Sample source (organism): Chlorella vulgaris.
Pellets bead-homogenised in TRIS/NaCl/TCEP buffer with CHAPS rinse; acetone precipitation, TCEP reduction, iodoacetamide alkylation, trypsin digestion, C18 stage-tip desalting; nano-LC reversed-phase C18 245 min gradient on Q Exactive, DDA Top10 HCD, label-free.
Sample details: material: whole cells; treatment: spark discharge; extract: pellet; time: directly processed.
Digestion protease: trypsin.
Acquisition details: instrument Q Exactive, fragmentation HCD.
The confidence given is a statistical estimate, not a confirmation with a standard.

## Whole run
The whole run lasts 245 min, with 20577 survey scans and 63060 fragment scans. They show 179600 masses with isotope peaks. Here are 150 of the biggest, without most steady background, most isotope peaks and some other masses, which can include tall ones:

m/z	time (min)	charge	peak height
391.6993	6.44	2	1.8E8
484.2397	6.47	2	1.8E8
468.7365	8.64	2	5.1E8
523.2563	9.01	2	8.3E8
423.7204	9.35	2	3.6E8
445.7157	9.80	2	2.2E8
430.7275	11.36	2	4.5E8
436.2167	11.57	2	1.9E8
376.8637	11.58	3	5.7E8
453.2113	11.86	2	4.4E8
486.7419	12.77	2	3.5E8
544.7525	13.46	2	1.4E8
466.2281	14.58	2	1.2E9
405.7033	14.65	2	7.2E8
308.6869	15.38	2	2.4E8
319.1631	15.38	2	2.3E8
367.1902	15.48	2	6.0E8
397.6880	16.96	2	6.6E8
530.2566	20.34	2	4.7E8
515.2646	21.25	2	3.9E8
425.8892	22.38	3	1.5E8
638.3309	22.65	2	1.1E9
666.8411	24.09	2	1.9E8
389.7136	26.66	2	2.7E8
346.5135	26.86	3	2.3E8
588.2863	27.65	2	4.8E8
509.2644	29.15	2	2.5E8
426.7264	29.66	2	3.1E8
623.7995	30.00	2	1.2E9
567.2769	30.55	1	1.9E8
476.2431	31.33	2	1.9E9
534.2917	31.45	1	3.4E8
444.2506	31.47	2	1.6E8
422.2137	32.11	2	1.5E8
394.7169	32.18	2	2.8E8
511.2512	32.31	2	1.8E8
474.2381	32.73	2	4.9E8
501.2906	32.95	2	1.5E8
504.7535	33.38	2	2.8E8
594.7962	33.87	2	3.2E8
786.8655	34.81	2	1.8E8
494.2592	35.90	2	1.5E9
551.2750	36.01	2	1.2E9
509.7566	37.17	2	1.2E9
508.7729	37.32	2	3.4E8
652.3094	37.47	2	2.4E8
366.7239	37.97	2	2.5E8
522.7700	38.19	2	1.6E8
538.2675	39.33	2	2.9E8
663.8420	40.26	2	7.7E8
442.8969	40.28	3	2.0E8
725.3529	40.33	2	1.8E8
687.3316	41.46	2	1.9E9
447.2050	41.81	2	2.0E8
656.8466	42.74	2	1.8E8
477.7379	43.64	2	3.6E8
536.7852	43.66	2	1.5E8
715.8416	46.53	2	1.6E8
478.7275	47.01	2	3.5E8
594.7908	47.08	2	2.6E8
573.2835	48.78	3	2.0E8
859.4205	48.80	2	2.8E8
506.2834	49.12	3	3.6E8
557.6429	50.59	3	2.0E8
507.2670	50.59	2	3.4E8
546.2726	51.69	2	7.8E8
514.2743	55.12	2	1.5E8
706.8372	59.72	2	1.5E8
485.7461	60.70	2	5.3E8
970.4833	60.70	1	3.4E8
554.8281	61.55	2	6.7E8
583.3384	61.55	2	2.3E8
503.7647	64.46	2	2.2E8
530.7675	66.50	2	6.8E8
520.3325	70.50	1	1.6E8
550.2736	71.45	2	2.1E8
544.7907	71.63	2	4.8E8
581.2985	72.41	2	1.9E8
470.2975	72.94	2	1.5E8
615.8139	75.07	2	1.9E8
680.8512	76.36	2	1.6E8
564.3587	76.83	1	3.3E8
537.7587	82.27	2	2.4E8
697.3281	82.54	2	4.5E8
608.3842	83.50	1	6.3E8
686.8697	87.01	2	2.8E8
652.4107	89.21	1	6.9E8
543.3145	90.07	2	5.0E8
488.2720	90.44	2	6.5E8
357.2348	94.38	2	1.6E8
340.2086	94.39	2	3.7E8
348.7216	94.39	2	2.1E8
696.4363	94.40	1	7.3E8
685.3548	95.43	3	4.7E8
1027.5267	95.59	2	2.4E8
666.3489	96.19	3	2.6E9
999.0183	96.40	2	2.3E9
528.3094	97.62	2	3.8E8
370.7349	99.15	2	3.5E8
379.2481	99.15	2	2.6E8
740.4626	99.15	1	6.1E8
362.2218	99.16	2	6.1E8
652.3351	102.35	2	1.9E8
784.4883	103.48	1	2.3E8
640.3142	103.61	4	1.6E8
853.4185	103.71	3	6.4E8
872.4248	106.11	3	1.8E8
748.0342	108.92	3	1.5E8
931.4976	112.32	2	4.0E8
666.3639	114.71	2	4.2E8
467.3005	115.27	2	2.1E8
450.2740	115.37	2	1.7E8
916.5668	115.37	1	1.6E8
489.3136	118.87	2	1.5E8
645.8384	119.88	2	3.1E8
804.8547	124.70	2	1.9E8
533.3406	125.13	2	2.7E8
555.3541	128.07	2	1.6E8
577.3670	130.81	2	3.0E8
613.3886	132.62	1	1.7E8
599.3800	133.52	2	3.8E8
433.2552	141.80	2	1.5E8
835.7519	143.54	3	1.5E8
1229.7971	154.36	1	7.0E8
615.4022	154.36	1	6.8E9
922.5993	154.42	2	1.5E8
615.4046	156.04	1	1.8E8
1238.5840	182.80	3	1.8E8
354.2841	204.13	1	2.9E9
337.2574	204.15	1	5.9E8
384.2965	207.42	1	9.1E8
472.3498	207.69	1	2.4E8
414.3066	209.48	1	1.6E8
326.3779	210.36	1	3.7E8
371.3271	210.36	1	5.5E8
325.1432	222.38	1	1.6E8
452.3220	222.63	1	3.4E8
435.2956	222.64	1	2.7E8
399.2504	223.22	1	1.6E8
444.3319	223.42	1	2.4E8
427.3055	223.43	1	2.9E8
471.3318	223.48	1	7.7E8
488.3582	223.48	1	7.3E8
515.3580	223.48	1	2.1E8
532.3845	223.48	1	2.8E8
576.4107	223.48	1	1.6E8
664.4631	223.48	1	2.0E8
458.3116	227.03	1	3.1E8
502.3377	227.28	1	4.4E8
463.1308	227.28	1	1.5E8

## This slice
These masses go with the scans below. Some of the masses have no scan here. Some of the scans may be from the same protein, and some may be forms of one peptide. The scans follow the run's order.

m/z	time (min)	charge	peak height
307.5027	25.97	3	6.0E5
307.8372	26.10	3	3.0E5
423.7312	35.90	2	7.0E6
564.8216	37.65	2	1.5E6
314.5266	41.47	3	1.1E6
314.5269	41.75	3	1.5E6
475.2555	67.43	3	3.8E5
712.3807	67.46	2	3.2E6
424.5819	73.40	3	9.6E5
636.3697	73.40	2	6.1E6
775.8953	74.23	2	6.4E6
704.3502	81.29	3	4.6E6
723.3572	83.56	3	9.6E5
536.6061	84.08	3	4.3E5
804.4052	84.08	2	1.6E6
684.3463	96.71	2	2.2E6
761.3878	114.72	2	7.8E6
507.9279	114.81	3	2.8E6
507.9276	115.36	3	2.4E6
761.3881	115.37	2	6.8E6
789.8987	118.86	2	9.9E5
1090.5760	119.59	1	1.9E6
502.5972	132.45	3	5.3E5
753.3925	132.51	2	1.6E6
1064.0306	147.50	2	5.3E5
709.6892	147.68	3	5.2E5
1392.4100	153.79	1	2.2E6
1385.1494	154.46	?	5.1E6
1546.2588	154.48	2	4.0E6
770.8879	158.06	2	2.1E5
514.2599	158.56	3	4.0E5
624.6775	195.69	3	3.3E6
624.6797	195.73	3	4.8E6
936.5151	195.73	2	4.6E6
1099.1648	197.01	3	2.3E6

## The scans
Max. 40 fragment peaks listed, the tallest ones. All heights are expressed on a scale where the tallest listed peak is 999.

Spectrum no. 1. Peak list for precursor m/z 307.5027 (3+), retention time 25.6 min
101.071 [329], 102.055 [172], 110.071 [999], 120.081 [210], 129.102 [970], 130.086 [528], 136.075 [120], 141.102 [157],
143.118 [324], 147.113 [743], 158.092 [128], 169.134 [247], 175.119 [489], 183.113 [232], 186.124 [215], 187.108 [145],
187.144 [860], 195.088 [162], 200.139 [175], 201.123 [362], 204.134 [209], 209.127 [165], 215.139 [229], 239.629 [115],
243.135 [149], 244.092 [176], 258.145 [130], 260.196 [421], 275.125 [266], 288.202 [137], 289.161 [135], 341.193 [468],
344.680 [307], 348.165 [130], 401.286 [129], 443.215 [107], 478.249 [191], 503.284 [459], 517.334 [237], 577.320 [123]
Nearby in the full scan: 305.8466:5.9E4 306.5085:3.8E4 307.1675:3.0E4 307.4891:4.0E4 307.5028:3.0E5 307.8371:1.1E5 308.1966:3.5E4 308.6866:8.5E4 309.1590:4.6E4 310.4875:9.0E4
Explained peaks:
imm. E: 102.055
imm. H: 110.071
y1-18: 129.102
y1-17: 130.086
y1: 147.113
y2-18: 186.124
y2-17: 187.108
a2: 187.144
HG internal: 195.088
y2: 204.134
b2: 215.139
y4(2+): 239.629
LE internal: 243.135
HH internal: 275.125
y5(2+): 289.161
y3: 341.193
y6-18(2+): 344.680
y4: 478.249
y5: 577.320
Candidates, best first: {"TLEVHHGK": "firm, 99%"}
Protein: superoxide dismutase (D9Q98_001552, A0A9D4TV03)

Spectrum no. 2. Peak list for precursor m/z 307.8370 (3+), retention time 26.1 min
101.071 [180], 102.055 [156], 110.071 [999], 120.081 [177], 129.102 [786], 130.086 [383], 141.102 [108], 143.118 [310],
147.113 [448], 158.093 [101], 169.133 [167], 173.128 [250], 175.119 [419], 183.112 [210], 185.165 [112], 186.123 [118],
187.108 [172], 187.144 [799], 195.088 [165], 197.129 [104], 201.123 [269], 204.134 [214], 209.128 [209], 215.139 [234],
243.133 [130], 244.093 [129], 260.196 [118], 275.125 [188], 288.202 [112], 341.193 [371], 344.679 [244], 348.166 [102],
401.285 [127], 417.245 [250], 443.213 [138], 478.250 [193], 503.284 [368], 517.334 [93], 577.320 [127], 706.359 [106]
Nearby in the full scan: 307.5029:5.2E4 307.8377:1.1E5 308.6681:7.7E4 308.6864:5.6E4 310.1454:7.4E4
Explained peaks:
imm. E: 102.055
imm. H: 110.071
y1-18: 129.102
y1-17: 130.086
y1: 147.113
y2-18: 186.123
y2-17: 187.108
a2: 187.144
HG internal: 195.088
b2-18: 197.129
y2: 204.134
b2: 215.139
LE internal: 243.133
HH internal: 275.125
y3: 341.193
y6-18(2+): 344.679
y4: 478.250
y5: 577.320
y6: 706.359
Candidates, best first: {"TLEVHHGK isolated at M+1": "firm, 99%"}
Protein: superoxide dismutase (D9Q98_001552, A0A9D4TV03)

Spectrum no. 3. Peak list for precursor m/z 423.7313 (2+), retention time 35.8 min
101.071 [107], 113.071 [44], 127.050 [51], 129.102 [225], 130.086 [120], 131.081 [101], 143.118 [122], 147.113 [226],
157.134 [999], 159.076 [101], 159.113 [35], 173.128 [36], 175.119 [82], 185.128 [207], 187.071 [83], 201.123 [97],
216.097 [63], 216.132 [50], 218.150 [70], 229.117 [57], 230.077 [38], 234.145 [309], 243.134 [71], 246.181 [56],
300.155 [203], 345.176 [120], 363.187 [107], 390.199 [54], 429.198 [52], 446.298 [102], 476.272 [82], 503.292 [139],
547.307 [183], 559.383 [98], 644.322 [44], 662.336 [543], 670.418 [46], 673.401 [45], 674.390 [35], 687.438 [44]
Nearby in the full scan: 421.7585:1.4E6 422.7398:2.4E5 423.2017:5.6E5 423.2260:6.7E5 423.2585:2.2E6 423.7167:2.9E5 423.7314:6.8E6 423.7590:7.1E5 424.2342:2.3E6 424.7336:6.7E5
Explained peaks:
y1-18: 129.102
y1-17: 130.086
y1: 147.113
a2: 157.134
DA-28 internal: 159.076
b2: 185.128
DA internal: 187.071
LD-28 internal: 201.123
y2-18: 216.132
LD internal: 229.117
y2: 234.145
LE internal: 243.134
b3: 300.155
y3-18: 345.176
y3: 363.187
DALE internal: 429.198
y4: 476.272
y5: 547.307
y6-18: 644.322
y6: 662.336
Candidates, best first: {"ALDALESK": "firm, 99%"}
Protein: superoxide dismutase (D9Q98_001552, A0A9D4TV03)

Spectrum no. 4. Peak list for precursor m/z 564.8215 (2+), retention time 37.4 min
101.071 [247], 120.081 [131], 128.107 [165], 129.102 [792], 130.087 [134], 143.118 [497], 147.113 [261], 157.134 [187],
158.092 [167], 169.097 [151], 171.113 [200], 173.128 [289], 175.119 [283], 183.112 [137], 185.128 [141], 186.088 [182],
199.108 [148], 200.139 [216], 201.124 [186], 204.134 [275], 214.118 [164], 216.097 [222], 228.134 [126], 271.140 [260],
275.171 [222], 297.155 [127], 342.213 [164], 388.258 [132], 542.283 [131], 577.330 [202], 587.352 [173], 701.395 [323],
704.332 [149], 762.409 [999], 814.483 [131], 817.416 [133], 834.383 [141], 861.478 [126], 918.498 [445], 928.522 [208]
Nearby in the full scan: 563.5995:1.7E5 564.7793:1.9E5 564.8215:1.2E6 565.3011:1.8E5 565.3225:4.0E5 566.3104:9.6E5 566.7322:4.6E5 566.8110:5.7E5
Explained peaks:
imm. Q: 101.071
y1-18: 129.102
y1-17: 130.087
y1: 147.113
a2: 173.128
b2-18: 183.112
b2: 201.124
y2: 204.134
y3: 275.171
b3-18: 297.155
y4: 388.258
y6: 587.352
y7: 701.395
y8: 814.483
y9: 928.522
Candidates, best first: {"VTNLNAQIAGK": "firm, 99%"}
Protein: superoxide dismutase (D9Q98_001552, A0A9D4TV03)

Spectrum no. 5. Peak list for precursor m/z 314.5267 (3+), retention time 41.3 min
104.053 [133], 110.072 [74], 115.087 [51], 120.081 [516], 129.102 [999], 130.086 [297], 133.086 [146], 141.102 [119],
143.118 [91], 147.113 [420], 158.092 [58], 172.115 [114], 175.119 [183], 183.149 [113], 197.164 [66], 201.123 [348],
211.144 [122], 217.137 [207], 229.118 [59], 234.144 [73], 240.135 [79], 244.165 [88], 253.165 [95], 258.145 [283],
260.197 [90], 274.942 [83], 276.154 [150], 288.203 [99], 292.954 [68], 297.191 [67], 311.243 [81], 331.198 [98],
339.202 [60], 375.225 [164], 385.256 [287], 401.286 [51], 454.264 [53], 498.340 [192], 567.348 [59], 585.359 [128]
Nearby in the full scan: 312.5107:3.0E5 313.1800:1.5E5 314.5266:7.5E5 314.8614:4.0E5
Explained peaks:
y1-18: 129.102
y1-17: 130.086
y1: 147.113
a2: 201.123
b2: 229.118
y2-18: 258.145
y2: 276.154
b3-18: 339.202
y3: 375.225
b4: 454.264
b5: 567.348
y5: 585.359
Candidates, best first: {"DLKPLVEK": "firm, 99%"}
Protein: Plant heme peroxidase family profile domain-containing protein (D9Q98_007568, A0A9D4YW02)

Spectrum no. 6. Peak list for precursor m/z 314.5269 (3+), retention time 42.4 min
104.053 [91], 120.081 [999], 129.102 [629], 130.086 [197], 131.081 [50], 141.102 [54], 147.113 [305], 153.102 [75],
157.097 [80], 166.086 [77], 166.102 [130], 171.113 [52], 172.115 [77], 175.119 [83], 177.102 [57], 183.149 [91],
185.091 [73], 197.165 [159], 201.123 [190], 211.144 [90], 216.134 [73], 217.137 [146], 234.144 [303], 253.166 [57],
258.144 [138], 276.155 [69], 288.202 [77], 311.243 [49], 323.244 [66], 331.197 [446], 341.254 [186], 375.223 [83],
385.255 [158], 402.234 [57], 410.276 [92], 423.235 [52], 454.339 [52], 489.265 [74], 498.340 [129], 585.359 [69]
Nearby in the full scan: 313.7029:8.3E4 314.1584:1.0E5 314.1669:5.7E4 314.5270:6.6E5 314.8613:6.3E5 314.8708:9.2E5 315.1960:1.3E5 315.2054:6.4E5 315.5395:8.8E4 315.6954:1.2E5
Same precursor as scan 5. The peaks in common include scan 5's y1, y2, y3 and y5.
Explained peaks:
y1-18: 129.102
y1-17: 130.086
y1: 147.113
a2: 201.123
y2-18: 258.144
y2: 276.155
y3: 375.223
y5: 585.359
Candidates, best first: {"DLKPLVEK": "firm, 99%"}
Protein: Plant heme peroxidase family profile domain-containing protein (D9Q98_007568, A0A9D4YW02)
Likely also present: KVIISAPSK [z=3] - y2 234.144, y3 331.197, b3 341.254, y4 402.234, b4 454.339, y5 489.265

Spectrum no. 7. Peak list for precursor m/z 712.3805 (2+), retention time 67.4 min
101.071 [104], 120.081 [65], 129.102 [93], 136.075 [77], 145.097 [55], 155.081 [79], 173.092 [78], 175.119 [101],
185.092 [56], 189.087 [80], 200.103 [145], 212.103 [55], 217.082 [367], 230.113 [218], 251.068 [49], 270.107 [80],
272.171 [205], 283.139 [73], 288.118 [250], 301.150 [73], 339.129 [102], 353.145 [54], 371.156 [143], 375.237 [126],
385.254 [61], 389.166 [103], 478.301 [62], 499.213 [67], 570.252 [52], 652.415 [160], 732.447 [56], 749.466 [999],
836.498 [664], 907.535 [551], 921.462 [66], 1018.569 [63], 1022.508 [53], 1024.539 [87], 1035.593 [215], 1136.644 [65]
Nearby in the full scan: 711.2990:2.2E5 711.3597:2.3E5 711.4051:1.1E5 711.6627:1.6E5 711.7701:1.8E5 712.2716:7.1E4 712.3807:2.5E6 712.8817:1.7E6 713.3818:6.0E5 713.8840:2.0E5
Explained peaks:
imm. Q: 101.071
AT-28 internal: 145.097
PG internal: 155.081
AT internal: 173.092
y1: 175.119
SP internal: 185.092
a2: 189.087
QA internal: 200.103
TQ-18 internal: 212.103
b2: 217.082
TQ internal: 230.113
b3-18: 270.107
y2: 272.171
ATQ-18 internal: 283.139
b3: 288.118
ATQ internal: 301.150
b4-18: 371.156
y7(2+): 375.237
y3: 385.254
b4: 389.166
PPGLL internal: 478.301
b5-18: 499.213
b6-18: 570.252
y6: 652.415
y7: 749.466
y8: 836.498
y9: 907.535
y10-17: 1018.569
y10: 1035.593
y11: 1136.644
Candidates, best first: {"TDATQASPPGLLPR": "firm, 99%"}
Protein: Plant heme peroxidase family profile domain-containing protein (D9Q98_007568, A0A9D4YW02)

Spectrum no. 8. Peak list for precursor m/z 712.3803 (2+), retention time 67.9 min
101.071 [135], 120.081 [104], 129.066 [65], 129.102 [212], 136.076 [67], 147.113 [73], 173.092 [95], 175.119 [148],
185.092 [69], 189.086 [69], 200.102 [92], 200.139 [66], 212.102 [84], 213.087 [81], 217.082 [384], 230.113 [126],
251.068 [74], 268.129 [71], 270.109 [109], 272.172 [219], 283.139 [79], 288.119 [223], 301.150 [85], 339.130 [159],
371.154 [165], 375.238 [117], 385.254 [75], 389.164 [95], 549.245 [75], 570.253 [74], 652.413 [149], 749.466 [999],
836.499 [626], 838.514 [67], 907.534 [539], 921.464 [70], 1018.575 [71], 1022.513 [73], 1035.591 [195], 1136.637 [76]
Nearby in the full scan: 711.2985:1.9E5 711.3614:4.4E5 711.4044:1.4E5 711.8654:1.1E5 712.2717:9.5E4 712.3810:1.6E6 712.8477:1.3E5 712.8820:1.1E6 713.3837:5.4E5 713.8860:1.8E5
The same precursor as scan 7. The peaks in common include scan 7's y3, y6, y7, y7(2+), y8, y9, y10 and y11.
Explained peaks:
imm. Q: 101.071
AT internal: 173.092
y1: 175.119
SP internal: 185.092
a2: 189.086
QA internal: 200.102
TQ-18 internal: 212.102
b2: 217.082
TQ internal: 230.113
b3-18: 270.109
y2: 272.172
ATQ-18 internal: 283.139
b3: 288.119
ATQ internal: 301.150
b4-18: 371.154
y7(2+): 375.238
y3: 385.254
b4: 389.164
b6-18: 570.253
y6: 652.413
y7: 749.466
y8: 836.499
y9: 907.534
y10-17: 1018.575
y10: 1035.591
y11: 1136.637
Candidates, best first: {"TDATQASPPGLLPR": "firm, 99%"}
Protein: Plant heme peroxidase family profile domain-containing protein (D9Q98_007568, A0A9D4YW02)

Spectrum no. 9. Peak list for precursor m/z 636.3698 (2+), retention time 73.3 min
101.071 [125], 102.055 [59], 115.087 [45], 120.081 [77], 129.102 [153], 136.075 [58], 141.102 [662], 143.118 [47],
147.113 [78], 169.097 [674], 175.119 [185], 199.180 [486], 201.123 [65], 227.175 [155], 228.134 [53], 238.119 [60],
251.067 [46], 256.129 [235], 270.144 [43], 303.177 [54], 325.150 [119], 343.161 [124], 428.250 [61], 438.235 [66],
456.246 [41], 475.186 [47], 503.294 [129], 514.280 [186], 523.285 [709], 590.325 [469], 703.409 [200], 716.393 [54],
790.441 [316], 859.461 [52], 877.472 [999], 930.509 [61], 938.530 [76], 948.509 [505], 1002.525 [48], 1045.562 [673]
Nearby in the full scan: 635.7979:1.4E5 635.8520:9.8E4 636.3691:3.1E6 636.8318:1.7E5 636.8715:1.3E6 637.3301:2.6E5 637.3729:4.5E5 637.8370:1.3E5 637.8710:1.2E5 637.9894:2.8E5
Explained peaks:
imm. Q: 101.071
PA-28 internal: 141.102
PA internal: 169.097
y1: 175.119
a2: 199.180
SL internal: 201.123
b2: 227.175
PAS-18 internal: 238.119
PAS internal: 256.129
y2: 303.177
PASS internal: 343.161
PASSL internal: 456.246
y4: 503.294
y10-18(2+): 514.280
y10(2+): 523.285
y5: 590.325
y6: 703.409
y7: 790.441
y8-18: 859.461
y8: 877.472
y9: 948.509
y10: 1045.562
Candidates, best first: {"LLPASSLSSLQR": "firm, 99%"}
Protein: Plant heme peroxidase family profile domain-containing protein (D9Q98_007568, A0A9D4YW02)

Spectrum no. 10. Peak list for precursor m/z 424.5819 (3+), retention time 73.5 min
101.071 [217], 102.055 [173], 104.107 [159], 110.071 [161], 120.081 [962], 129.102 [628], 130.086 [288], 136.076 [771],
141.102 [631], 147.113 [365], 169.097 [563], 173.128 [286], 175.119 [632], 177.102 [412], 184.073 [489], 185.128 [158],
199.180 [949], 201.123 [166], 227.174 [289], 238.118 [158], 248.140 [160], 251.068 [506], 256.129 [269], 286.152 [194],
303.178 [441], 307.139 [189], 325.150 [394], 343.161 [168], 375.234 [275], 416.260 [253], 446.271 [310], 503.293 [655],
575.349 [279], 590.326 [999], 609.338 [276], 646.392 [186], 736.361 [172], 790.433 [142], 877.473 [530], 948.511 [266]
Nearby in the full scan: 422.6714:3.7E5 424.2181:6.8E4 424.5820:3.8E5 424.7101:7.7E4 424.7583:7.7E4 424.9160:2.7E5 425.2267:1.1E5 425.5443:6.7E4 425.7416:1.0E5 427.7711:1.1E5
Same neutral mass as scan 9, in a different charge state and at about the same time. Recurring here: that scan's b2, y1, y2, y4, y5, y7, y8 and y9.
Explained peaks:
imm. Q: 101.071
y1: 175.119
a2: 199.180
b2: 227.174
PAS-18 internal: 238.118
PAS internal: 256.129
y2-17: 286.152
y2: 303.178
PASS internal: 343.161
y3: 416.260
y4: 503.293
y5: 590.326
y7: 790.433
y8: 877.473
y9: 948.511
Candidates, best first: {"LLPASSLSSLQR": "firm, 99%"}
Protein: Plant heme peroxidase family profile domain-containing protein (D9Q98_007568, A0A9D4YW02)

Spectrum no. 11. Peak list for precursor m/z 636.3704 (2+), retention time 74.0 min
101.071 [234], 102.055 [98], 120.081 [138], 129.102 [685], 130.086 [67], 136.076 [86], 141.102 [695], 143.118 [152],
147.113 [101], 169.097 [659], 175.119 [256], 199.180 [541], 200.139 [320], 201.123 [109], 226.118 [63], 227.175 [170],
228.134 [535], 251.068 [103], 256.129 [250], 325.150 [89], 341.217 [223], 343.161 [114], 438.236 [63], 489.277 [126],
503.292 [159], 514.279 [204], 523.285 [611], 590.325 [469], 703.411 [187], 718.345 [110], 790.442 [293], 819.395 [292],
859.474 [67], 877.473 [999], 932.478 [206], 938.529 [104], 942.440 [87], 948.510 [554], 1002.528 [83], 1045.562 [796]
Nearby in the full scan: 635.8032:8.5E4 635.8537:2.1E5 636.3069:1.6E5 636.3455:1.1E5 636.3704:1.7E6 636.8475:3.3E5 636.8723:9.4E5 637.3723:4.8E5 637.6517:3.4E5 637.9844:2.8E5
The same precursor as scan 9. Recurring here: scan 9's y4, y5, y6, y7, y8, y9, y10 and y10(2+).
Explained peaks:
imm. Q: 101.071
PA-28 internal: 141.102
PA internal: 169.097
y1: 175.119
a2: 199.180
SL internal: 201.123
b2: 227.175
PAS internal: 256.129
PASS internal: 343.161
y4: 503.292
y10-18(2+): 514.279
y10(2+): 523.285
y5: 590.325
y6: 703.411
y7: 790.442
y8: 877.473
y9: 948.510
y10: 1045.562
Candidates, best first: {"LLPASSLSSLQR": "firm, 99%"}
Protein: Plant heme peroxidase family profile domain-containing protein (D9Q98_007568, A0A9D4YW02)

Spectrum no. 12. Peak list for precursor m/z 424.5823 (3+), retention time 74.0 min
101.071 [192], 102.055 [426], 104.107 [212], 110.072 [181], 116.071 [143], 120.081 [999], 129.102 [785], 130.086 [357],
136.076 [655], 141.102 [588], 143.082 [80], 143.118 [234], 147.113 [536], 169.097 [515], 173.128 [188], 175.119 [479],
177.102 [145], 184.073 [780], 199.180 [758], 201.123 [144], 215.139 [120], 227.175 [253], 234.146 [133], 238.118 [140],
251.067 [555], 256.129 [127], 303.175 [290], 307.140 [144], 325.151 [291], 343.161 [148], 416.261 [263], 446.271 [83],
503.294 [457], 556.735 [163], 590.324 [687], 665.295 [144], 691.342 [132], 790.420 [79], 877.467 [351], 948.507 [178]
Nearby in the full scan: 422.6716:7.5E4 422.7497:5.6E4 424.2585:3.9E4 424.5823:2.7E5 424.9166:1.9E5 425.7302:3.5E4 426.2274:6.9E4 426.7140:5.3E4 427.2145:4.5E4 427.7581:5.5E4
Same neutral mass as scan 9, at another charge. Shared peaks include scan 9's b2, y1, y2, y4, y5, y8 and y9.
Explained peaks:
imm. Q: 101.071
y1: 175.119
a2: 199.180
b2: 227.175
PAS-18 internal: 238.118
PAS internal: 256.129
y2: 303.175
PASS internal: 343.161
y3: 416.261
y4: 503.294
y5: 590.324
y8: 877.467
y9: 948.507
Candidates, best first: {"LLPASSLSSLQR": "firm, 99%"}
Protein: Plant heme peroxidase family profile domain-containing protein (D9Q98_007568, A0A9D4YW02)

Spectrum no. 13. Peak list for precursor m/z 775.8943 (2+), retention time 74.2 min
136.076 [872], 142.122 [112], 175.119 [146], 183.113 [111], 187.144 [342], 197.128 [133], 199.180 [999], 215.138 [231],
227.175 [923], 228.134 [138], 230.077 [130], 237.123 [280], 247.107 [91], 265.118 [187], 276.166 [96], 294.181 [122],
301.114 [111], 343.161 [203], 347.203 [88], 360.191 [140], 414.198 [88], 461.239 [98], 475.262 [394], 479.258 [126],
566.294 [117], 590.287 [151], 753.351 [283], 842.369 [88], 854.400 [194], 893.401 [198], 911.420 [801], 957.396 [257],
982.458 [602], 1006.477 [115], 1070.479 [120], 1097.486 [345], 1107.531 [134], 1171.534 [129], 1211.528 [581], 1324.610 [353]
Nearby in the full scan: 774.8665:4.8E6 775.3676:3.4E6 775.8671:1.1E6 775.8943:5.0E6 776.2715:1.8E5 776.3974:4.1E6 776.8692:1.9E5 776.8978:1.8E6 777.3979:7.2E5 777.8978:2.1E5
Explained peaks:
imm. Y: 136.076
y1: 175.119
a2: 199.180
b2: 227.175
LN internal: 228.134
ND internal: 230.077
TY-28 internal: 237.123
TY-18 internal: 247.107
TY internal: 265.118
y2: 276.166
NDA internal: 301.114
LND internal: 343.161
y3: 347.203
LNDA internal: 414.198
y4: 475.262
y5: 590.287
y6: 753.351
y7: 854.400
y8-18: 893.401
y8: 911.420
y9: 982.458
y10: 1097.486
y11: 1211.528
y12: 1324.610
Candidates, best first: {"LLLNDAGTYDQATR": "firm, 99%"}
Protein: Plant heme peroxidase family profile domain-containing protein (D9Q98_007568, A0A9D4YW02)
Likely also present: LTYTLDEM[Oxidation]SGQFK [z=2] - b2 215.138, y2 294.181, y4 479.258, y5 566.294, y7 842.369, y8 957.396, y9 1070.479, y10 1171.534

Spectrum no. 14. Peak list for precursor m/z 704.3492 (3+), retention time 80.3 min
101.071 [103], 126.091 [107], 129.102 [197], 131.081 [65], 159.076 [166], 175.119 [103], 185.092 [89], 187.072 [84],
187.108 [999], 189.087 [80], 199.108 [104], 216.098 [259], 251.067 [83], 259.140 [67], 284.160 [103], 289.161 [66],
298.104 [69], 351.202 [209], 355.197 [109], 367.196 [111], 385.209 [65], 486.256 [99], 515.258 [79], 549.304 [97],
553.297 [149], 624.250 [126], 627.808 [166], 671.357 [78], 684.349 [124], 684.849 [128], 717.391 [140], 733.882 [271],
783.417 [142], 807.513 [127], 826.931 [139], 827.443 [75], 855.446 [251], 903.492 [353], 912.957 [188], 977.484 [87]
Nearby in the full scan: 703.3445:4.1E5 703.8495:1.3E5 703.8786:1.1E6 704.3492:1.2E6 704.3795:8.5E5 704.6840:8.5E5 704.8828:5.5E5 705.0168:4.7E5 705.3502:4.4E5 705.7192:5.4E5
Explained peaks:
a2: 131.081
b2: 159.076
y1: 175.119
b3: 216.098
y2: 289.161
y4: 515.258
y10(2+): 627.808
y5: 671.357
y11(2+): 684.349
y11(2+) 13C: 684.849
y12(2+): 733.882
y13(2+): 783.417
y14(2+): 826.931
y15(2+): 855.446
y16(2+): 912.957
Candidates, best first: {"TGGADGSVVLPEELDRPENR": "firm, 99%"}
Protein: Plant heme peroxidase family profile domain-containing protein (D9Q98_007568, A0A9D4YW02)

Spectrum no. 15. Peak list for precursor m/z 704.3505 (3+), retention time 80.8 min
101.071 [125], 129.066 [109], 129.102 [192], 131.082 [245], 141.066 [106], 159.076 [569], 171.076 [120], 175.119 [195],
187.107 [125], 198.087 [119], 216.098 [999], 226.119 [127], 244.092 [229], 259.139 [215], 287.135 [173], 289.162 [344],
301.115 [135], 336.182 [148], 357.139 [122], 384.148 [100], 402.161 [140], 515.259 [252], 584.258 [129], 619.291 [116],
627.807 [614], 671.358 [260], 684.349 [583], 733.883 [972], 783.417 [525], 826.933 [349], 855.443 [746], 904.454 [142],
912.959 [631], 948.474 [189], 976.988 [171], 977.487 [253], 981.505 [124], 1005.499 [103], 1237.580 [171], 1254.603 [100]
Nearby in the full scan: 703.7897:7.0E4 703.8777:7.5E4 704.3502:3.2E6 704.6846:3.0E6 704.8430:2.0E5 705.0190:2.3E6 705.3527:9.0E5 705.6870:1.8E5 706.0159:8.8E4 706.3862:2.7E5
The same precursor as scan 14. Shared peaks include scan 14's y5, y10(2+), y11(2+), y12(2+), y13(2+), y14(2+), y15(2+) and y16(2+).
Explained peaks:
GA-28 internal: 101.071
GA internal: 129.066
a2: 131.082
b2-18: 141.066
b2: 159.076
y1: 175.119
SV internal: 187.107
b3-18: 198.087
b3: 216.098
EN internal: 244.092
a4: 259.139
b4: 287.135
y2: 289.162
GGAD internal: 301.115
y5(2+): 336.182
b5-18: 384.148
b5: 402.161
y4: 515.259
PEELD internal: 584.258
y10-17(2+): 619.291
y10(2+): 627.807
y5: 671.358
y11(2+): 684.349
y12(2+): 733.883
y13(2+): 783.417
y14(2+): 826.933
y15(2+): 855.443
y16(2+): 912.959
y17(2+): 948.474
y18(2+): 976.988
y18(2+) 13C: 977.487
y19(2+): 1005.499
y10-17: 1237.580
y10: 1254.603
Candidates, best first: {"TGGADGSVVLPEELDRPENR": "firm, 99%"}
Protein: Plant heme peroxidase family profile domain-containing protein (D9Q98_007568, A0A9D4YW02)

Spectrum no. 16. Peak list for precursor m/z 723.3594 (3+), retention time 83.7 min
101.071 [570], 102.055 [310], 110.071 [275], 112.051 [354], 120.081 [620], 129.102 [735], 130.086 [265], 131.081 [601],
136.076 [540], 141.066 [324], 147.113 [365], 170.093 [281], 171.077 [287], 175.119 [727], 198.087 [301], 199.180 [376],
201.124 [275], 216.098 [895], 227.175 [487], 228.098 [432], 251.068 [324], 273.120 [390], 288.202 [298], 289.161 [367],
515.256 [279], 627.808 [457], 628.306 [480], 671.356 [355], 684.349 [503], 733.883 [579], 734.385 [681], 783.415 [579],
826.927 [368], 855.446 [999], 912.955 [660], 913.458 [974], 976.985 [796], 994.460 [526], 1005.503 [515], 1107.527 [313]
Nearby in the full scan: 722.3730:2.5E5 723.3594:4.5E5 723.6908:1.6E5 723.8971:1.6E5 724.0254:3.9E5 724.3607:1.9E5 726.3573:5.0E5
Compared with scan 15, this peptide measures about 57.03 Da heavier. The peaks in common include scan 15's y11(2+), y12(2+), y13(2+), y14(2+), y15(2+), y16(2+), y18(2+) and y19(2+). Shifted by that mass: that scan's b2 to 216.098, b3 to 273.120.
Explained peaks:
imm. E: 102.055
a1: 131.081
y1: 175.119
b2-18: 198.087
b2: 216.098
b3: 273.120
y2: 289.161
y4: 515.256
y10(2+): 627.808
y10(2+) 13C: 628.306
y5: 671.356
y11(2+): 684.349
y12(2+): 733.883
y12(2+) 13C: 734.385
y13(2+): 783.415
y14(2+): 826.927
y15(2+): 855.446
y16(2+): 912.955
y16(2+) 13C: 913.458
y18(2+): 976.985
y19(2+): 1005.503
Candidates, best first: {"[Carbamidomethyl]-TGGADGSVVLPEELDRPENR": "good, 90%"}
Protein: Plant heme peroxidase family profile domain-containing protein (D9Q98_007568, A0A9D4YW02)

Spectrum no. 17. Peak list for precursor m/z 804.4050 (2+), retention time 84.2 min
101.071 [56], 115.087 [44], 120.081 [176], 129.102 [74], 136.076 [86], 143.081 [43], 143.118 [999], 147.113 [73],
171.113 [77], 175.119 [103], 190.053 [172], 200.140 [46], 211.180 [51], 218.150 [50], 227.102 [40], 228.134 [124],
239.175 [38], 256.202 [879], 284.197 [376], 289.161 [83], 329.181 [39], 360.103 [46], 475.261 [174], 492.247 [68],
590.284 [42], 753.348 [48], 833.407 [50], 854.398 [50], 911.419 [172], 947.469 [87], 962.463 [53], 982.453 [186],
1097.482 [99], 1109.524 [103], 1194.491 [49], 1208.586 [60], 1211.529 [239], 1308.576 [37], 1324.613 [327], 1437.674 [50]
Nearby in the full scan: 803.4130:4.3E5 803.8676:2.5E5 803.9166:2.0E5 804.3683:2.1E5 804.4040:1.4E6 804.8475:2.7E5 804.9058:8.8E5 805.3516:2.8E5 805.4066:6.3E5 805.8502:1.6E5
Relative to scan 13, the neutral mass is about 57.02 Da heavier. Recurring here: that scan's y5, y6, y7, y8, y9, y10, y11 and y12. Moved by the same mass: scan 13's b2 to 284.197.
Explained peaks:
imm. Q: 101.071
imm. Y: 136.076
a1: 143.118
b1: 171.113
y1: 175.119
LN-28 internal: 200.140
LN internal: 228.134
a2: 256.202
b2: 284.197
y4: 475.261
y5: 590.284
y6: 753.348
y7: 854.398
y8: 911.419
y9: 982.453
y10: 1097.482
y11-17: 1194.491
y11: 1211.529
y12: 1324.613
y13: 1437.674
Candidates, best first: {"[Carbamidomethyl]-LLLNDAGTYDQATR": "good, 85%"}
Protein: Plant heme peroxidase family profile domain-containing protein (D9Q98_007568, A0A9D4YW02)

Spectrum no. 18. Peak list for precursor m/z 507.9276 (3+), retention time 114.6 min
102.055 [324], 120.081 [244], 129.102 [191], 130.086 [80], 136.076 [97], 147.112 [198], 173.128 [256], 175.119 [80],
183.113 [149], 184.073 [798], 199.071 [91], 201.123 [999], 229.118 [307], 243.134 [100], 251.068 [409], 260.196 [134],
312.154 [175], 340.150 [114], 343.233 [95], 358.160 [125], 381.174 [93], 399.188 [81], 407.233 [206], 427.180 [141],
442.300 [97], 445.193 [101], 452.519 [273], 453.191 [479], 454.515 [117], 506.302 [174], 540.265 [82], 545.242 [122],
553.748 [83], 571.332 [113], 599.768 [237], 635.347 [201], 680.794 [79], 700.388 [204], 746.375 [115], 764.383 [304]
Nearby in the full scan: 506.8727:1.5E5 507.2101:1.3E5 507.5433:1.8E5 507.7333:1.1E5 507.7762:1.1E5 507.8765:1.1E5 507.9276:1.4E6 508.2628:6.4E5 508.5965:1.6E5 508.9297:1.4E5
Explained peaks:
imm. E: 102.055
y1-18: 129.102
y1-17: 130.086
y1: 147.112
a2: 201.123
b2: 229.118
y2: 260.196
b3-18: 340.150
y3-64: 343.233
b3: 358.160
y3: 407.233
b4-18: 427.180
y4-64: 442.300
b4: 445.193
y4: 506.302
b5-18: 540.265
y5: 635.347
y6-64: 700.388
y6-18: 746.375
y6: 764.383
Candidates, best first: {"DLESLSIEEVM[Oxidation]LK": "firm, 99%"}
Protein: superoxide dismutase (D9Q98_001552, A0A9D4TV03)

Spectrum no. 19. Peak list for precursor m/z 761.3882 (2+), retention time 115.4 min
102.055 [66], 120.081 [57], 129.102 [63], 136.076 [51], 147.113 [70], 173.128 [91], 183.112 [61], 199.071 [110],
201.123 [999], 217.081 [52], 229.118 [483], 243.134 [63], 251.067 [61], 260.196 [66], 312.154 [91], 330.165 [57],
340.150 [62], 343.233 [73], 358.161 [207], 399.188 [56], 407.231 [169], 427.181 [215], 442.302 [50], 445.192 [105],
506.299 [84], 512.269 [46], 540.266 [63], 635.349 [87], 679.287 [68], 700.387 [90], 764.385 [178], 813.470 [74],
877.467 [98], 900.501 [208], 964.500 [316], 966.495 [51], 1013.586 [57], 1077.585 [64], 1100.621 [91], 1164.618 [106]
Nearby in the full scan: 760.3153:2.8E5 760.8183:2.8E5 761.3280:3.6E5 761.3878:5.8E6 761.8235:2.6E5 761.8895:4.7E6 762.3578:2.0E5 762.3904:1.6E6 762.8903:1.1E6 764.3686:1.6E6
Same neutral mass as scan 18, in a different charge state. Recurring here: that scan's b2, b3, b4, y1, y2, y3, y4 and y6.
Explained peaks:
imm. E: 102.055
y1-18: 129.102
y1: 147.113
ES-18 internal: 199.071
a2: 201.123
ES internal: 217.081
b2: 229.118
LE internal: 243.134
y2: 260.196
a3: 330.165
b3-18: 340.150
y3-64: 343.233
b3: 358.161
y3: 407.231
b4-18: 427.181
y4-64: 442.302
b4: 445.192
y4: 506.299
b5-18: 540.266
y6-64: 700.387
y6: 764.385
y7-64: 813.470
y7: 877.467
y8-64: 900.501
y8: 964.500
y9-64: 1013.586
y9: 1077.585
y10-64: 1100.621
y10: 1164.618
Candidates, best first: {"DLESLSIEEVM[Oxidation]LK": "firm, 99%"}
Protein: superoxide dismutase (D9Q98_001552, A0A9D4TV03)

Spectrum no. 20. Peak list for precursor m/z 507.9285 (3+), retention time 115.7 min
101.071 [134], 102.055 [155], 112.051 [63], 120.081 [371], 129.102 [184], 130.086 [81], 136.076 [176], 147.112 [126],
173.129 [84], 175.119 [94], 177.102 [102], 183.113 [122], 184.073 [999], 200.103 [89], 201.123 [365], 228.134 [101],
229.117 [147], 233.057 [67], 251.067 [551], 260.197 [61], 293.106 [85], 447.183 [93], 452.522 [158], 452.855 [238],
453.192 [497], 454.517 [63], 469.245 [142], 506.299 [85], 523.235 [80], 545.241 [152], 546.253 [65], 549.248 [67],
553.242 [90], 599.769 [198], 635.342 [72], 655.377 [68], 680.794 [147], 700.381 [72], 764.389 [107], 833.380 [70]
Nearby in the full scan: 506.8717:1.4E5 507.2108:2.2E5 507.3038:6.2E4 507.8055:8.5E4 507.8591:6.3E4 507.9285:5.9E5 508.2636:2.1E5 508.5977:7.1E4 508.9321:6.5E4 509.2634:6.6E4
Same neutral mass as scan 19, in a different charge state and at about the same time. The peaks in common include scan 19's b2, y1, y2, y4 and y6.
Explained peaks:
imm. E: 102.055
y1-18: 129.102
y1-17: 130.086
y1: 147.112
a2: 201.123
b2: 229.117
y2: 260.197
y4: 506.299
y5: 635.342
y6-64: 700.381
y6: 764.389
Candidates, best first: {"DLESLSIEEVM[Oxidation]LK": "firm, 99%"}
Protein: superoxide dismutase (D9Q98_001552, A0A9D4TV03)

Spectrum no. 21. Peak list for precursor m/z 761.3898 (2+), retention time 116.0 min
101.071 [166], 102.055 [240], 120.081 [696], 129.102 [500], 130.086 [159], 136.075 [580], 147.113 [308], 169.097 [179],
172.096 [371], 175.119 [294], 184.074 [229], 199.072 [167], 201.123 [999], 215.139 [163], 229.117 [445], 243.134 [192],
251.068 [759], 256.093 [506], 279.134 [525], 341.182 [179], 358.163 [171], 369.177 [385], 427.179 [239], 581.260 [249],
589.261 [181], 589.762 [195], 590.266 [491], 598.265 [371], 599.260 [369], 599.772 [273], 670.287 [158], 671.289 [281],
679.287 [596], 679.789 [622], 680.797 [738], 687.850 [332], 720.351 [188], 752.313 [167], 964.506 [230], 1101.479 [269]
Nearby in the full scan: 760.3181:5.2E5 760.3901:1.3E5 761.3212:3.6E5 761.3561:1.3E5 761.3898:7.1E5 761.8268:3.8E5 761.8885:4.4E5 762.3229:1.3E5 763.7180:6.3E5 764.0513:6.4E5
Same precursor as scan 19. Shared peaks include scan 19's b2, b3, y1 and y8.
Explained peaks:
imm. E: 102.055
y1-18: 129.102
y1-17: 130.086
y1: 147.113
a2: 201.123
b2: 229.117
b3: 358.163
b4-18: 427.179
y8: 964.506
Candidates, best first: {"DLESLSIEEVM[Oxidation]LK": "good, 90%"}
Protein: superoxide dismutase (D9Q98_001552, A0A9D4TV03)

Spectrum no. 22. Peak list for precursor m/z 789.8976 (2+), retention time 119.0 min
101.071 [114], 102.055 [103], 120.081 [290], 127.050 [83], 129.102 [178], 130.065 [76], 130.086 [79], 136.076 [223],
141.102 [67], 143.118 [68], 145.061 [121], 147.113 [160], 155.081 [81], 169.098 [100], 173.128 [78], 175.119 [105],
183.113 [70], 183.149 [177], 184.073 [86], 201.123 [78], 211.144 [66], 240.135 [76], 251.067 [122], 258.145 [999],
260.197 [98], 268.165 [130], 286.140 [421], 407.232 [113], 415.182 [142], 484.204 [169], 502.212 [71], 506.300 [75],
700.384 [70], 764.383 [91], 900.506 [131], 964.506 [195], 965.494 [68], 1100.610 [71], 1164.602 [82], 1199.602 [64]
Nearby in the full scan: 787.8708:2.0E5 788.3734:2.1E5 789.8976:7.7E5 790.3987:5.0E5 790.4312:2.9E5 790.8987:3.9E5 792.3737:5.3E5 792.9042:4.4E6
Relative to scan 21, the neutral mass is about 57.02 Da heavier. The peaks in common include that scan's y1 and y8. Shifted by that mass: scan 21's b2 to 286.140, b3 to 415.182.
Explained peaks:
imm. E: 102.055
y1-18: 129.102
y1-17: 130.086
a1: 145.061
y1: 147.113
SL-28 internal: 173.128
SL-18 internal: 183.113
SL internal: 201.123
a2: 258.145
y2: 260.197
b2: 286.140
y3: 407.232
b3: 415.182
b4-18: 484.204
b4: 502.212
y4: 506.300
y6-64: 700.384
y6: 764.383
y8-64: 900.506
y8: 964.506
Candidates, best first: {"[Carbamidomethyl]-DLESLSIEEVM[Oxidation]LK": "fair, 65%", "D[Carbamidomethyl]LESLSIEEVM[Oxidation]LK": "speculative, 5%"}
Same sequence; the site is what is uncertain.
Protein: superoxide dismutase (D9Q98_001552, A0A9D4TV03), if the peptide is right

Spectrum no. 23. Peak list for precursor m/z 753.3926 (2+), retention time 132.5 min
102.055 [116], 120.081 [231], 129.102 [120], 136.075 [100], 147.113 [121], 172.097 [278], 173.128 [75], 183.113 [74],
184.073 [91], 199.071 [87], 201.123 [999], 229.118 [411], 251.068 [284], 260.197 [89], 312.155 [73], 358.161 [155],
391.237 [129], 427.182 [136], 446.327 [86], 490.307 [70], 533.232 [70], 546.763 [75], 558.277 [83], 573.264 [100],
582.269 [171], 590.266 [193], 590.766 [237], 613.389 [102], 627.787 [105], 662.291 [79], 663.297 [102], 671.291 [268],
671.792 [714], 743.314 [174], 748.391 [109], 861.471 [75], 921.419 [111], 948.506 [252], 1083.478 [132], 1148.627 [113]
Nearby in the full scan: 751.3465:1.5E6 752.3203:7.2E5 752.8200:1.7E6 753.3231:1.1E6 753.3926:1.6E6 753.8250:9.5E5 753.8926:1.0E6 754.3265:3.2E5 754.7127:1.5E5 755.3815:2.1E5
Against scan 18, the neutral mass is about 15.99 Da lighter. The peaks in common include that scan's b2, b3, y1 and y2. Shifted by that mass: that scan's y3 to 391.237, y4 to 490.307, y6 to 748.391.
Explained peaks:
imm. E: 102.055
y1-18: 129.102
y1: 147.113
a2: 201.123
b2: 229.118
y2: 260.197
b3: 358.161
y3: 391.237
b4-18: 427.182
y4: 490.307
b5: 558.277
y6: 748.391
y7: 861.471
y8: 948.506
y10: 1148.627
Candidates, best first: {"DLESLSIEEVMLK": "firm, 99%"}
Protein: superoxide dismutase (D9Q98_001552, A0A9D4TV03)

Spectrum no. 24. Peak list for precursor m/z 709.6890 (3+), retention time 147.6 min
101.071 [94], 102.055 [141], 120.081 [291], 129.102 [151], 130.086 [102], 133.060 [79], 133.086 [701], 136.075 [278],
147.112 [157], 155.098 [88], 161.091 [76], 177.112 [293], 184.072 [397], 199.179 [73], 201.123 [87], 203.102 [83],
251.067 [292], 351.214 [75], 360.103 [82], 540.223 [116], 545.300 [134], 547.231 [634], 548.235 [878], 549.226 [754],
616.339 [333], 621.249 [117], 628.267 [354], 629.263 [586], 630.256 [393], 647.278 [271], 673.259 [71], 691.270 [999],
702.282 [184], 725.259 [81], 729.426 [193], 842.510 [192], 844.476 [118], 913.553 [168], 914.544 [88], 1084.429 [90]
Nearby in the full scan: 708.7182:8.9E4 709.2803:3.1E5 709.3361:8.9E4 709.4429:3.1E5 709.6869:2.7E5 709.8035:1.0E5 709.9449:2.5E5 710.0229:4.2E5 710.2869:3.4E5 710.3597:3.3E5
Explained peaks:
imm. Q: 101.071
imm. E: 102.055
imm. F: 120.081
y1-18: 129.102
y1-17: 130.086
imm. Y: 136.075
y1: 147.112
a2: 161.091
y5: 545.300
y6: 616.339
b6: 725.259
y7: 729.426
y8: 842.510
y9: 913.553
Candidates, best first: {"TSYEEDFGATLALLANQGVK": "good, 90%"}
Protein: Plant heme peroxidase family profile domain-containing protein (D9Q98_007568, A0A9D4YW02)

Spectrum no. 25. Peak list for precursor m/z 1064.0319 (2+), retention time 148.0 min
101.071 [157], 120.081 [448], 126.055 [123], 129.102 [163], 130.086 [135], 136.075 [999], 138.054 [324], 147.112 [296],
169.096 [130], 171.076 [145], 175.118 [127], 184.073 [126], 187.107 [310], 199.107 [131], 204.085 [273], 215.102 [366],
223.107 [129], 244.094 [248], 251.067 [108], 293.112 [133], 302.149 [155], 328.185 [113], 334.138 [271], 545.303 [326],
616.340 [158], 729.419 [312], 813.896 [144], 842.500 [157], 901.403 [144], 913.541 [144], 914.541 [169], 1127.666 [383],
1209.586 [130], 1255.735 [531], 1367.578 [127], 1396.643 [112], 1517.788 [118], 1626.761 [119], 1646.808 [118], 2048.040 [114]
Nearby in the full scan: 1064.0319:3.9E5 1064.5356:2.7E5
The same neutral mass as scan 24, at another charge and at about the same time. Recurring here: that scan's y1, y5, y6, y7, y8 and y9.
Explained peaks:
imm. Q: 101.071
imm. F: 120.081
y1-18: 129.102
y1-17: 130.086
imm. Y: 136.075
y1: 147.112
b2-18: 171.076
YE internal: 293.112
b3-18: 334.138
y5: 545.303
y6: 616.340
y7: 729.419
y8: 842.500
y9: 913.541
y11: 1127.666
y13: 1255.735
Candidates, best first: {"TSYEEDFGATLALLANQGVK": "good, 90%"}
Protein: Plant heme peroxidase family profile domain-containing protein (D9Q98_007568, A0A9D4YW02)

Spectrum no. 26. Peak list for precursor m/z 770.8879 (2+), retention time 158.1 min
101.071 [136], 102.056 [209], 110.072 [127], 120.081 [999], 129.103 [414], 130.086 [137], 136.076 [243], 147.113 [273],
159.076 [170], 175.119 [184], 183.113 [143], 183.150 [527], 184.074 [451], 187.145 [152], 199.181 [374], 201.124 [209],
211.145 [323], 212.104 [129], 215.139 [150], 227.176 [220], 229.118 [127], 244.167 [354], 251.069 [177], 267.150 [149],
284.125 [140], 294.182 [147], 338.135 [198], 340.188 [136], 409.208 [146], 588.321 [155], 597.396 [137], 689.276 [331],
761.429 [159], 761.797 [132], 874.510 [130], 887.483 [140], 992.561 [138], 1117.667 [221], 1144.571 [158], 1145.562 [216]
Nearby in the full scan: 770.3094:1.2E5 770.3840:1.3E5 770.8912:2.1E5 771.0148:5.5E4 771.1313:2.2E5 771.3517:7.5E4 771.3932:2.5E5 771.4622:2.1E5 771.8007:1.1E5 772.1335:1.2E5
Explained peaks:
imm. Q: 101.071
imm. E: 102.056
imm. F: 120.081
y1-18: 129.103
y1-17: 130.086
y1: 147.113
a2: 159.076
b3: 284.125
y2: 294.182
PLE internal: 340.188
y4: 588.321
y9: 1144.571
Candidates, best first: {"DAPLEEVQAFFFK": "good, 90%"}
Protein: Plant heme peroxidase family profile domain-containing protein (D9Q98_007568, A0A9D4YW02)

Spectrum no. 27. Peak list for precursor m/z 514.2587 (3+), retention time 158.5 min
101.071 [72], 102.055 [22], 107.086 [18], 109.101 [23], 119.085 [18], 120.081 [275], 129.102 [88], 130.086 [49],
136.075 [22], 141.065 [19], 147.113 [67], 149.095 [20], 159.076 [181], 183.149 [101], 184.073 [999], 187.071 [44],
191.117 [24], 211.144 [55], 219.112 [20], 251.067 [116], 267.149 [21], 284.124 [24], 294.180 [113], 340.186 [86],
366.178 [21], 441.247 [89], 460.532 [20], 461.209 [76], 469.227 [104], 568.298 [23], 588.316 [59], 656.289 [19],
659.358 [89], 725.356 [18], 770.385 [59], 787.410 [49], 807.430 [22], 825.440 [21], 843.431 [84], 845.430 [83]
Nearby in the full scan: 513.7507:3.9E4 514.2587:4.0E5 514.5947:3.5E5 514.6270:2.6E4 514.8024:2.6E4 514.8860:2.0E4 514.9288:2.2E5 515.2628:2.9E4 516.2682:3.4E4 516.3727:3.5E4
Same neutral mass as scan 26, at another charge and at about the same time. Recurring here: scan 26's b3, y1, y2 and y4.
Explained peaks:
imm. Q: 101.071
imm. E: 102.055
imm. F: 120.081
y1-18: 129.102
y1-17: 130.086
y1: 147.113
a2: 159.076
b2: 187.071
b3: 284.124
y2: 294.180
PLE internal: 340.186
AFF internal: 366.178
y3: 441.247
PLEE internal: 469.227
PLEEV internal: 568.298
y4: 588.316
y5: 659.358
y6-17: 770.385
y6: 787.410
Candidates, best first: {"DAPLEEVQAFFFK": "firm, 99%"}
Protein: Plant heme peroxidase family profile domain-containing protein (D9Q98_007568, A0A9D4YW02)

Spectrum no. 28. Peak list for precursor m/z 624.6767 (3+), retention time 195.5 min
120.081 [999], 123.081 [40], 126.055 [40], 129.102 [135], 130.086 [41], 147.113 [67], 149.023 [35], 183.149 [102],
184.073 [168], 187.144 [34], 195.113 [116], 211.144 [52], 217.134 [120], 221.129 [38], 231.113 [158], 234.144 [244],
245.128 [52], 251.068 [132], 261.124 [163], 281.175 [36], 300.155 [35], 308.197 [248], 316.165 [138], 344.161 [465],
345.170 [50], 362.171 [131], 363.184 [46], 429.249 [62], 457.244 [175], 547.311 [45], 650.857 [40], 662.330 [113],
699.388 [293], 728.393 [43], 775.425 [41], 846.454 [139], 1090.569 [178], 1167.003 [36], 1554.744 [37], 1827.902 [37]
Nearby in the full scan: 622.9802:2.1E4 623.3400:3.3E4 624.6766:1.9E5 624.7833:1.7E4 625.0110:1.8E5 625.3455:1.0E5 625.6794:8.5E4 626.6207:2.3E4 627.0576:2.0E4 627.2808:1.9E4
Against scan 3, the neutral mass is about 1025.56 Da heavier. The peaks in common include that scan's y1, y2, y3, y5 and y6.
Explained peaks:
imm. F: 120.081
y1-18: 129.102
y1-17: 130.086
y1: 147.113
LP-28 internal: 183.149
PP internal: 195.113
LP internal: 211.144
PF-28 internal: 217.134
y2: 234.144
PF internal: 245.128
b2: 261.124
ALD internal: 300.155
LPP internal: 308.197
PFA internal: 316.165
b3-18: 344.161
y3-18: 345.170
b3: 362.171
y3: 363.184
LPFA internal: 429.249
b4-18: 457.244
y5: 547.311
y12(2+): 650.857
y6: 662.330
y13(2+): 699.388
y7: 775.425
y8: 846.454
y10: 1090.569
Candidates, best first: {"[Acetyl]-AFTLPPLPFALDALESK": "firm, 99%"}
Protein: superoxide dismutase (D9Q98_001552, A0A9D4TV03)

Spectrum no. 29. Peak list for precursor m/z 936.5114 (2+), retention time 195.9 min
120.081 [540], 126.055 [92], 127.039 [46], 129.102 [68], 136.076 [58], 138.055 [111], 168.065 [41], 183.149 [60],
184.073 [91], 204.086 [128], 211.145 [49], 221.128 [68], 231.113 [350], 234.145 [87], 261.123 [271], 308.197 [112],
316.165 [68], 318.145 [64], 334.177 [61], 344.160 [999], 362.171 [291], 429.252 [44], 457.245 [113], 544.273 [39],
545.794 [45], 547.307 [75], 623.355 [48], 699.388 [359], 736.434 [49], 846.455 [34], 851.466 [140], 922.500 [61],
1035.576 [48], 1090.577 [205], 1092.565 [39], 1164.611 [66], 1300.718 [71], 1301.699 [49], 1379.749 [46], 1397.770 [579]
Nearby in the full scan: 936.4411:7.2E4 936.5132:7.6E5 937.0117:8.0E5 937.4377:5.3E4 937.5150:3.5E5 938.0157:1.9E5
The same neutral mass as scan 28, at another charge and at about the same time. The peaks in common include that scan's b2, b3, y2, y5, y8, y10 and y13(2+).
Explained peaks:
imm. F: 120.081
y1-18: 129.102
LP-28 internal: 183.149
LP internal: 211.145
y2: 234.145
b2: 261.123
LPP internal: 308.197
PFA internal: 316.165
a3: 334.177
b3-18: 344.160
b3: 362.171
LPFA internal: 429.252
b4-18: 457.245
PFALD internal: 544.273
y10(2+): 545.794
y5: 547.307
PPLPFA internal: 623.355
y13(2+): 699.388
y8: 846.455
y10: 1090.577
y12: 1300.718
y13-18: 1379.749
y13: 1397.770
Candidates, best first: {"[Acetyl]-AFTLPPLPFALDALESK": "firm, 99%"}
Protein: superoxide dismutase (D9Q98_001552, A0A9D4TV03)

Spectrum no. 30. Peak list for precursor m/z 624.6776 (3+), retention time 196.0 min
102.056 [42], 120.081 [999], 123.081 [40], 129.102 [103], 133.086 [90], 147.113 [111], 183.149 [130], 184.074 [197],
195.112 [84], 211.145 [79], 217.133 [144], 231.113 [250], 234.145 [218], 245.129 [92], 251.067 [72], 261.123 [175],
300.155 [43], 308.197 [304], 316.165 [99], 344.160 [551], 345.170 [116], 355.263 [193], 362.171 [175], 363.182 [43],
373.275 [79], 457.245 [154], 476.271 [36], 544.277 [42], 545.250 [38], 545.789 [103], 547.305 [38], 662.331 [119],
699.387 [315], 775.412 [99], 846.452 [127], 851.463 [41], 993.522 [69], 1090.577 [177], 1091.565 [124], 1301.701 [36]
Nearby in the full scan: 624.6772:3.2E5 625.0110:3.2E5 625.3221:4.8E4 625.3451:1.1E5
The same precursor as scan 28. Recurring here: scan 28's y2, y3, y5, y6, y7, y8, y10 and y13(2+).
Explained peaks:
imm. E: 102.056
imm. F: 120.081
y1-18: 129.102
y1: 147.113
LP-28 internal: 183.149
PP internal: 195.112
LP internal: 211.145
PF-28 internal: 217.133
y2: 234.145
PF internal: 245.129
b2: 261.123
ALD internal: 300.155
LPP internal: 308.197
PFA internal: 316.165
b3-18: 344.160
y3-18: 345.170
b3: 362.171
y3: 363.182
b4-18: 457.245
y4: 476.271
PFALD internal: 544.277
y10(2+): 545.789
y5: 547.305
y6: 662.331
y13(2+): 699.387
y7: 775.412
y8: 846.452
y9: 993.522
y10: 1090.577
Candidates, best first: {"[Acetyl]-AFTLPPLPFALDALESK": "firm, 99%"}
Protein: superoxide dismutase (D9Q98_001552, A0A9D4TV03)

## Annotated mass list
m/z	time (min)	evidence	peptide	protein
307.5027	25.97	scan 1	TLEVHHGK	superoxide dismutase (A0A9D4TV03)
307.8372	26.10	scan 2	TLEVHHGK isolated at M+1	superoxide dismutase (A0A9D4TV03)
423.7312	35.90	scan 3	ALDALESK	superoxide dismutase (A0A9D4TV03)
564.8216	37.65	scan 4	VTNLNAQIAGK	superoxide dismutase (A0A9D4TV03)
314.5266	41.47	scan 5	DLKPLVEK	Plant heme peroxidase family profile domain-containing protein (A0A9D4YW02)
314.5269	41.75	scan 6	DLKPLVEK	Plant heme peroxidase family profile domain-containing protein (A0A9D4YW02)
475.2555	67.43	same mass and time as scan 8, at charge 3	TDATQASPPGLLPR	Plant heme peroxidase family profile domain-containing protein (A0A9D4YW02)
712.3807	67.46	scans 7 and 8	TDATQASPPGLLPR	Plant heme peroxidase family profile domain-containing protein (A0A9D4YW02)
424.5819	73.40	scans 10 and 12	LLPASSLSSLQR	Plant heme peroxidase family profile domain-containing protein (A0A9D4YW02)
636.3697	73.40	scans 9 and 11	LLPASSLSSLQR	Plant heme peroxidase family profile domain-containing protein (A0A9D4YW02)
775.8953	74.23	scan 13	LLLNDAGTYDQATR	Plant heme peroxidase family profile domain-containing protein (A0A9D4YW02)
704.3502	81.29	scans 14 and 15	TGGADGSVVLPEELDRPENR	Plant heme peroxidase family profile domain-containing protein (A0A9D4YW02)
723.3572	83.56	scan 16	[Carbamidomethyl]-TGGADGSVVLPEELDRPENR	Plant heme peroxidase family profile domain-containing protein (A0A9D4YW02)
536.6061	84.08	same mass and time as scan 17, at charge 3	[Carbamidomethyl]-LLLNDAGTYDQATR	Plant heme peroxidase family profile domain-containing protein (A0A9D4YW02)
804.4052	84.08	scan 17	[Carbamidomethyl]-LLLNDAGTYDQATR	Plant heme peroxidase family profile domain-containing protein (A0A9D4YW02)
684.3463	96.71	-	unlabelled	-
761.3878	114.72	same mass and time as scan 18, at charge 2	DLESLSIEEVM[Oxidation]LK	superoxide dismutase (A0A9D4TV03)
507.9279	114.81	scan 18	DLESLSIEEVM[Oxidation]LK	superoxide dismutase (A0A9D4TV03)
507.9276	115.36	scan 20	DLESLSIEEVM[Oxidation]LK	superoxide dismutase (A0A9D4TV03)
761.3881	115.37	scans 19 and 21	DLESLSIEEVM[Oxidation]LK	superoxide dismutase (A0A9D4TV03)
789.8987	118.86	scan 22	[Carbamidomethyl]-DLESLSIEEVM[Oxidation]LK (uncertain)	superoxide dismutase (A0A9D4TV03), if the peptide is right
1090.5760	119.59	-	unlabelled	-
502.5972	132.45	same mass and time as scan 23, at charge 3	DLESLSIEEVMLK	superoxide dismutase (A0A9D4TV03)
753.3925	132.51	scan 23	DLESLSIEEVMLK	superoxide dismutase (A0A9D4TV03)
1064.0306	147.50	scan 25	TSYEEDFGATLALLANQGVK	Plant heme peroxidase family profile domain-containing protein (A0A9D4YW02)
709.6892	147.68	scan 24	TSYEEDFGATLALLANQGVK	Plant heme peroxidase family profile domain-containing protein (A0A9D4YW02)
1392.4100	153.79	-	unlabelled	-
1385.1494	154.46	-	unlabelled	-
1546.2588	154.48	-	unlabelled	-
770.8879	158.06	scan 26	DAPLEEVQAFFFK	Plant heme peroxidase family profile domain-containing protein (A0A9D4YW02)
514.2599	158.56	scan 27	DAPLEEVQAFFFK	Plant heme peroxidase family profile domain-containing protein (A0A9D4YW02)
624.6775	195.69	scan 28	[Acetyl]-AFTLPPLPFALDALESK	superoxide dismutase (A0A9D4TV03)
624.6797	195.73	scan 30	[Acetyl]-AFTLPPLPFALDALESK	superoxide dismutase (A0A9D4TV03)
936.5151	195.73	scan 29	[Acetyl]-AFTLPPLPFALDALESK	superoxide dismutase (A0A9D4TV03)
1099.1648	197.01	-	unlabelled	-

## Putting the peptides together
- Scans 1, 2, 3, 4, 18, 19, 20, 21, 23, 28, 29 and 30: 5 peptides of superoxide dismutase (D9Q98_001552, A0A9D4TV03). These scans cover residues 2-18, 24-31 and 37-60 of its 596 residues. Scan 22 may belong here too.
- Scans 5, 6, 7, 8, 9, 10, 11, 12, 13, 14, 15, 16, 17, 24, 25, 26 and 27: 7 peptides of Plant heme peroxidase family profile domain-containing protein (D9Q98_007568, A0A9D4YW02). These scans cover residues 75-86, 116-157, 226-239, 241-253 and 319-338 of its 356 residues.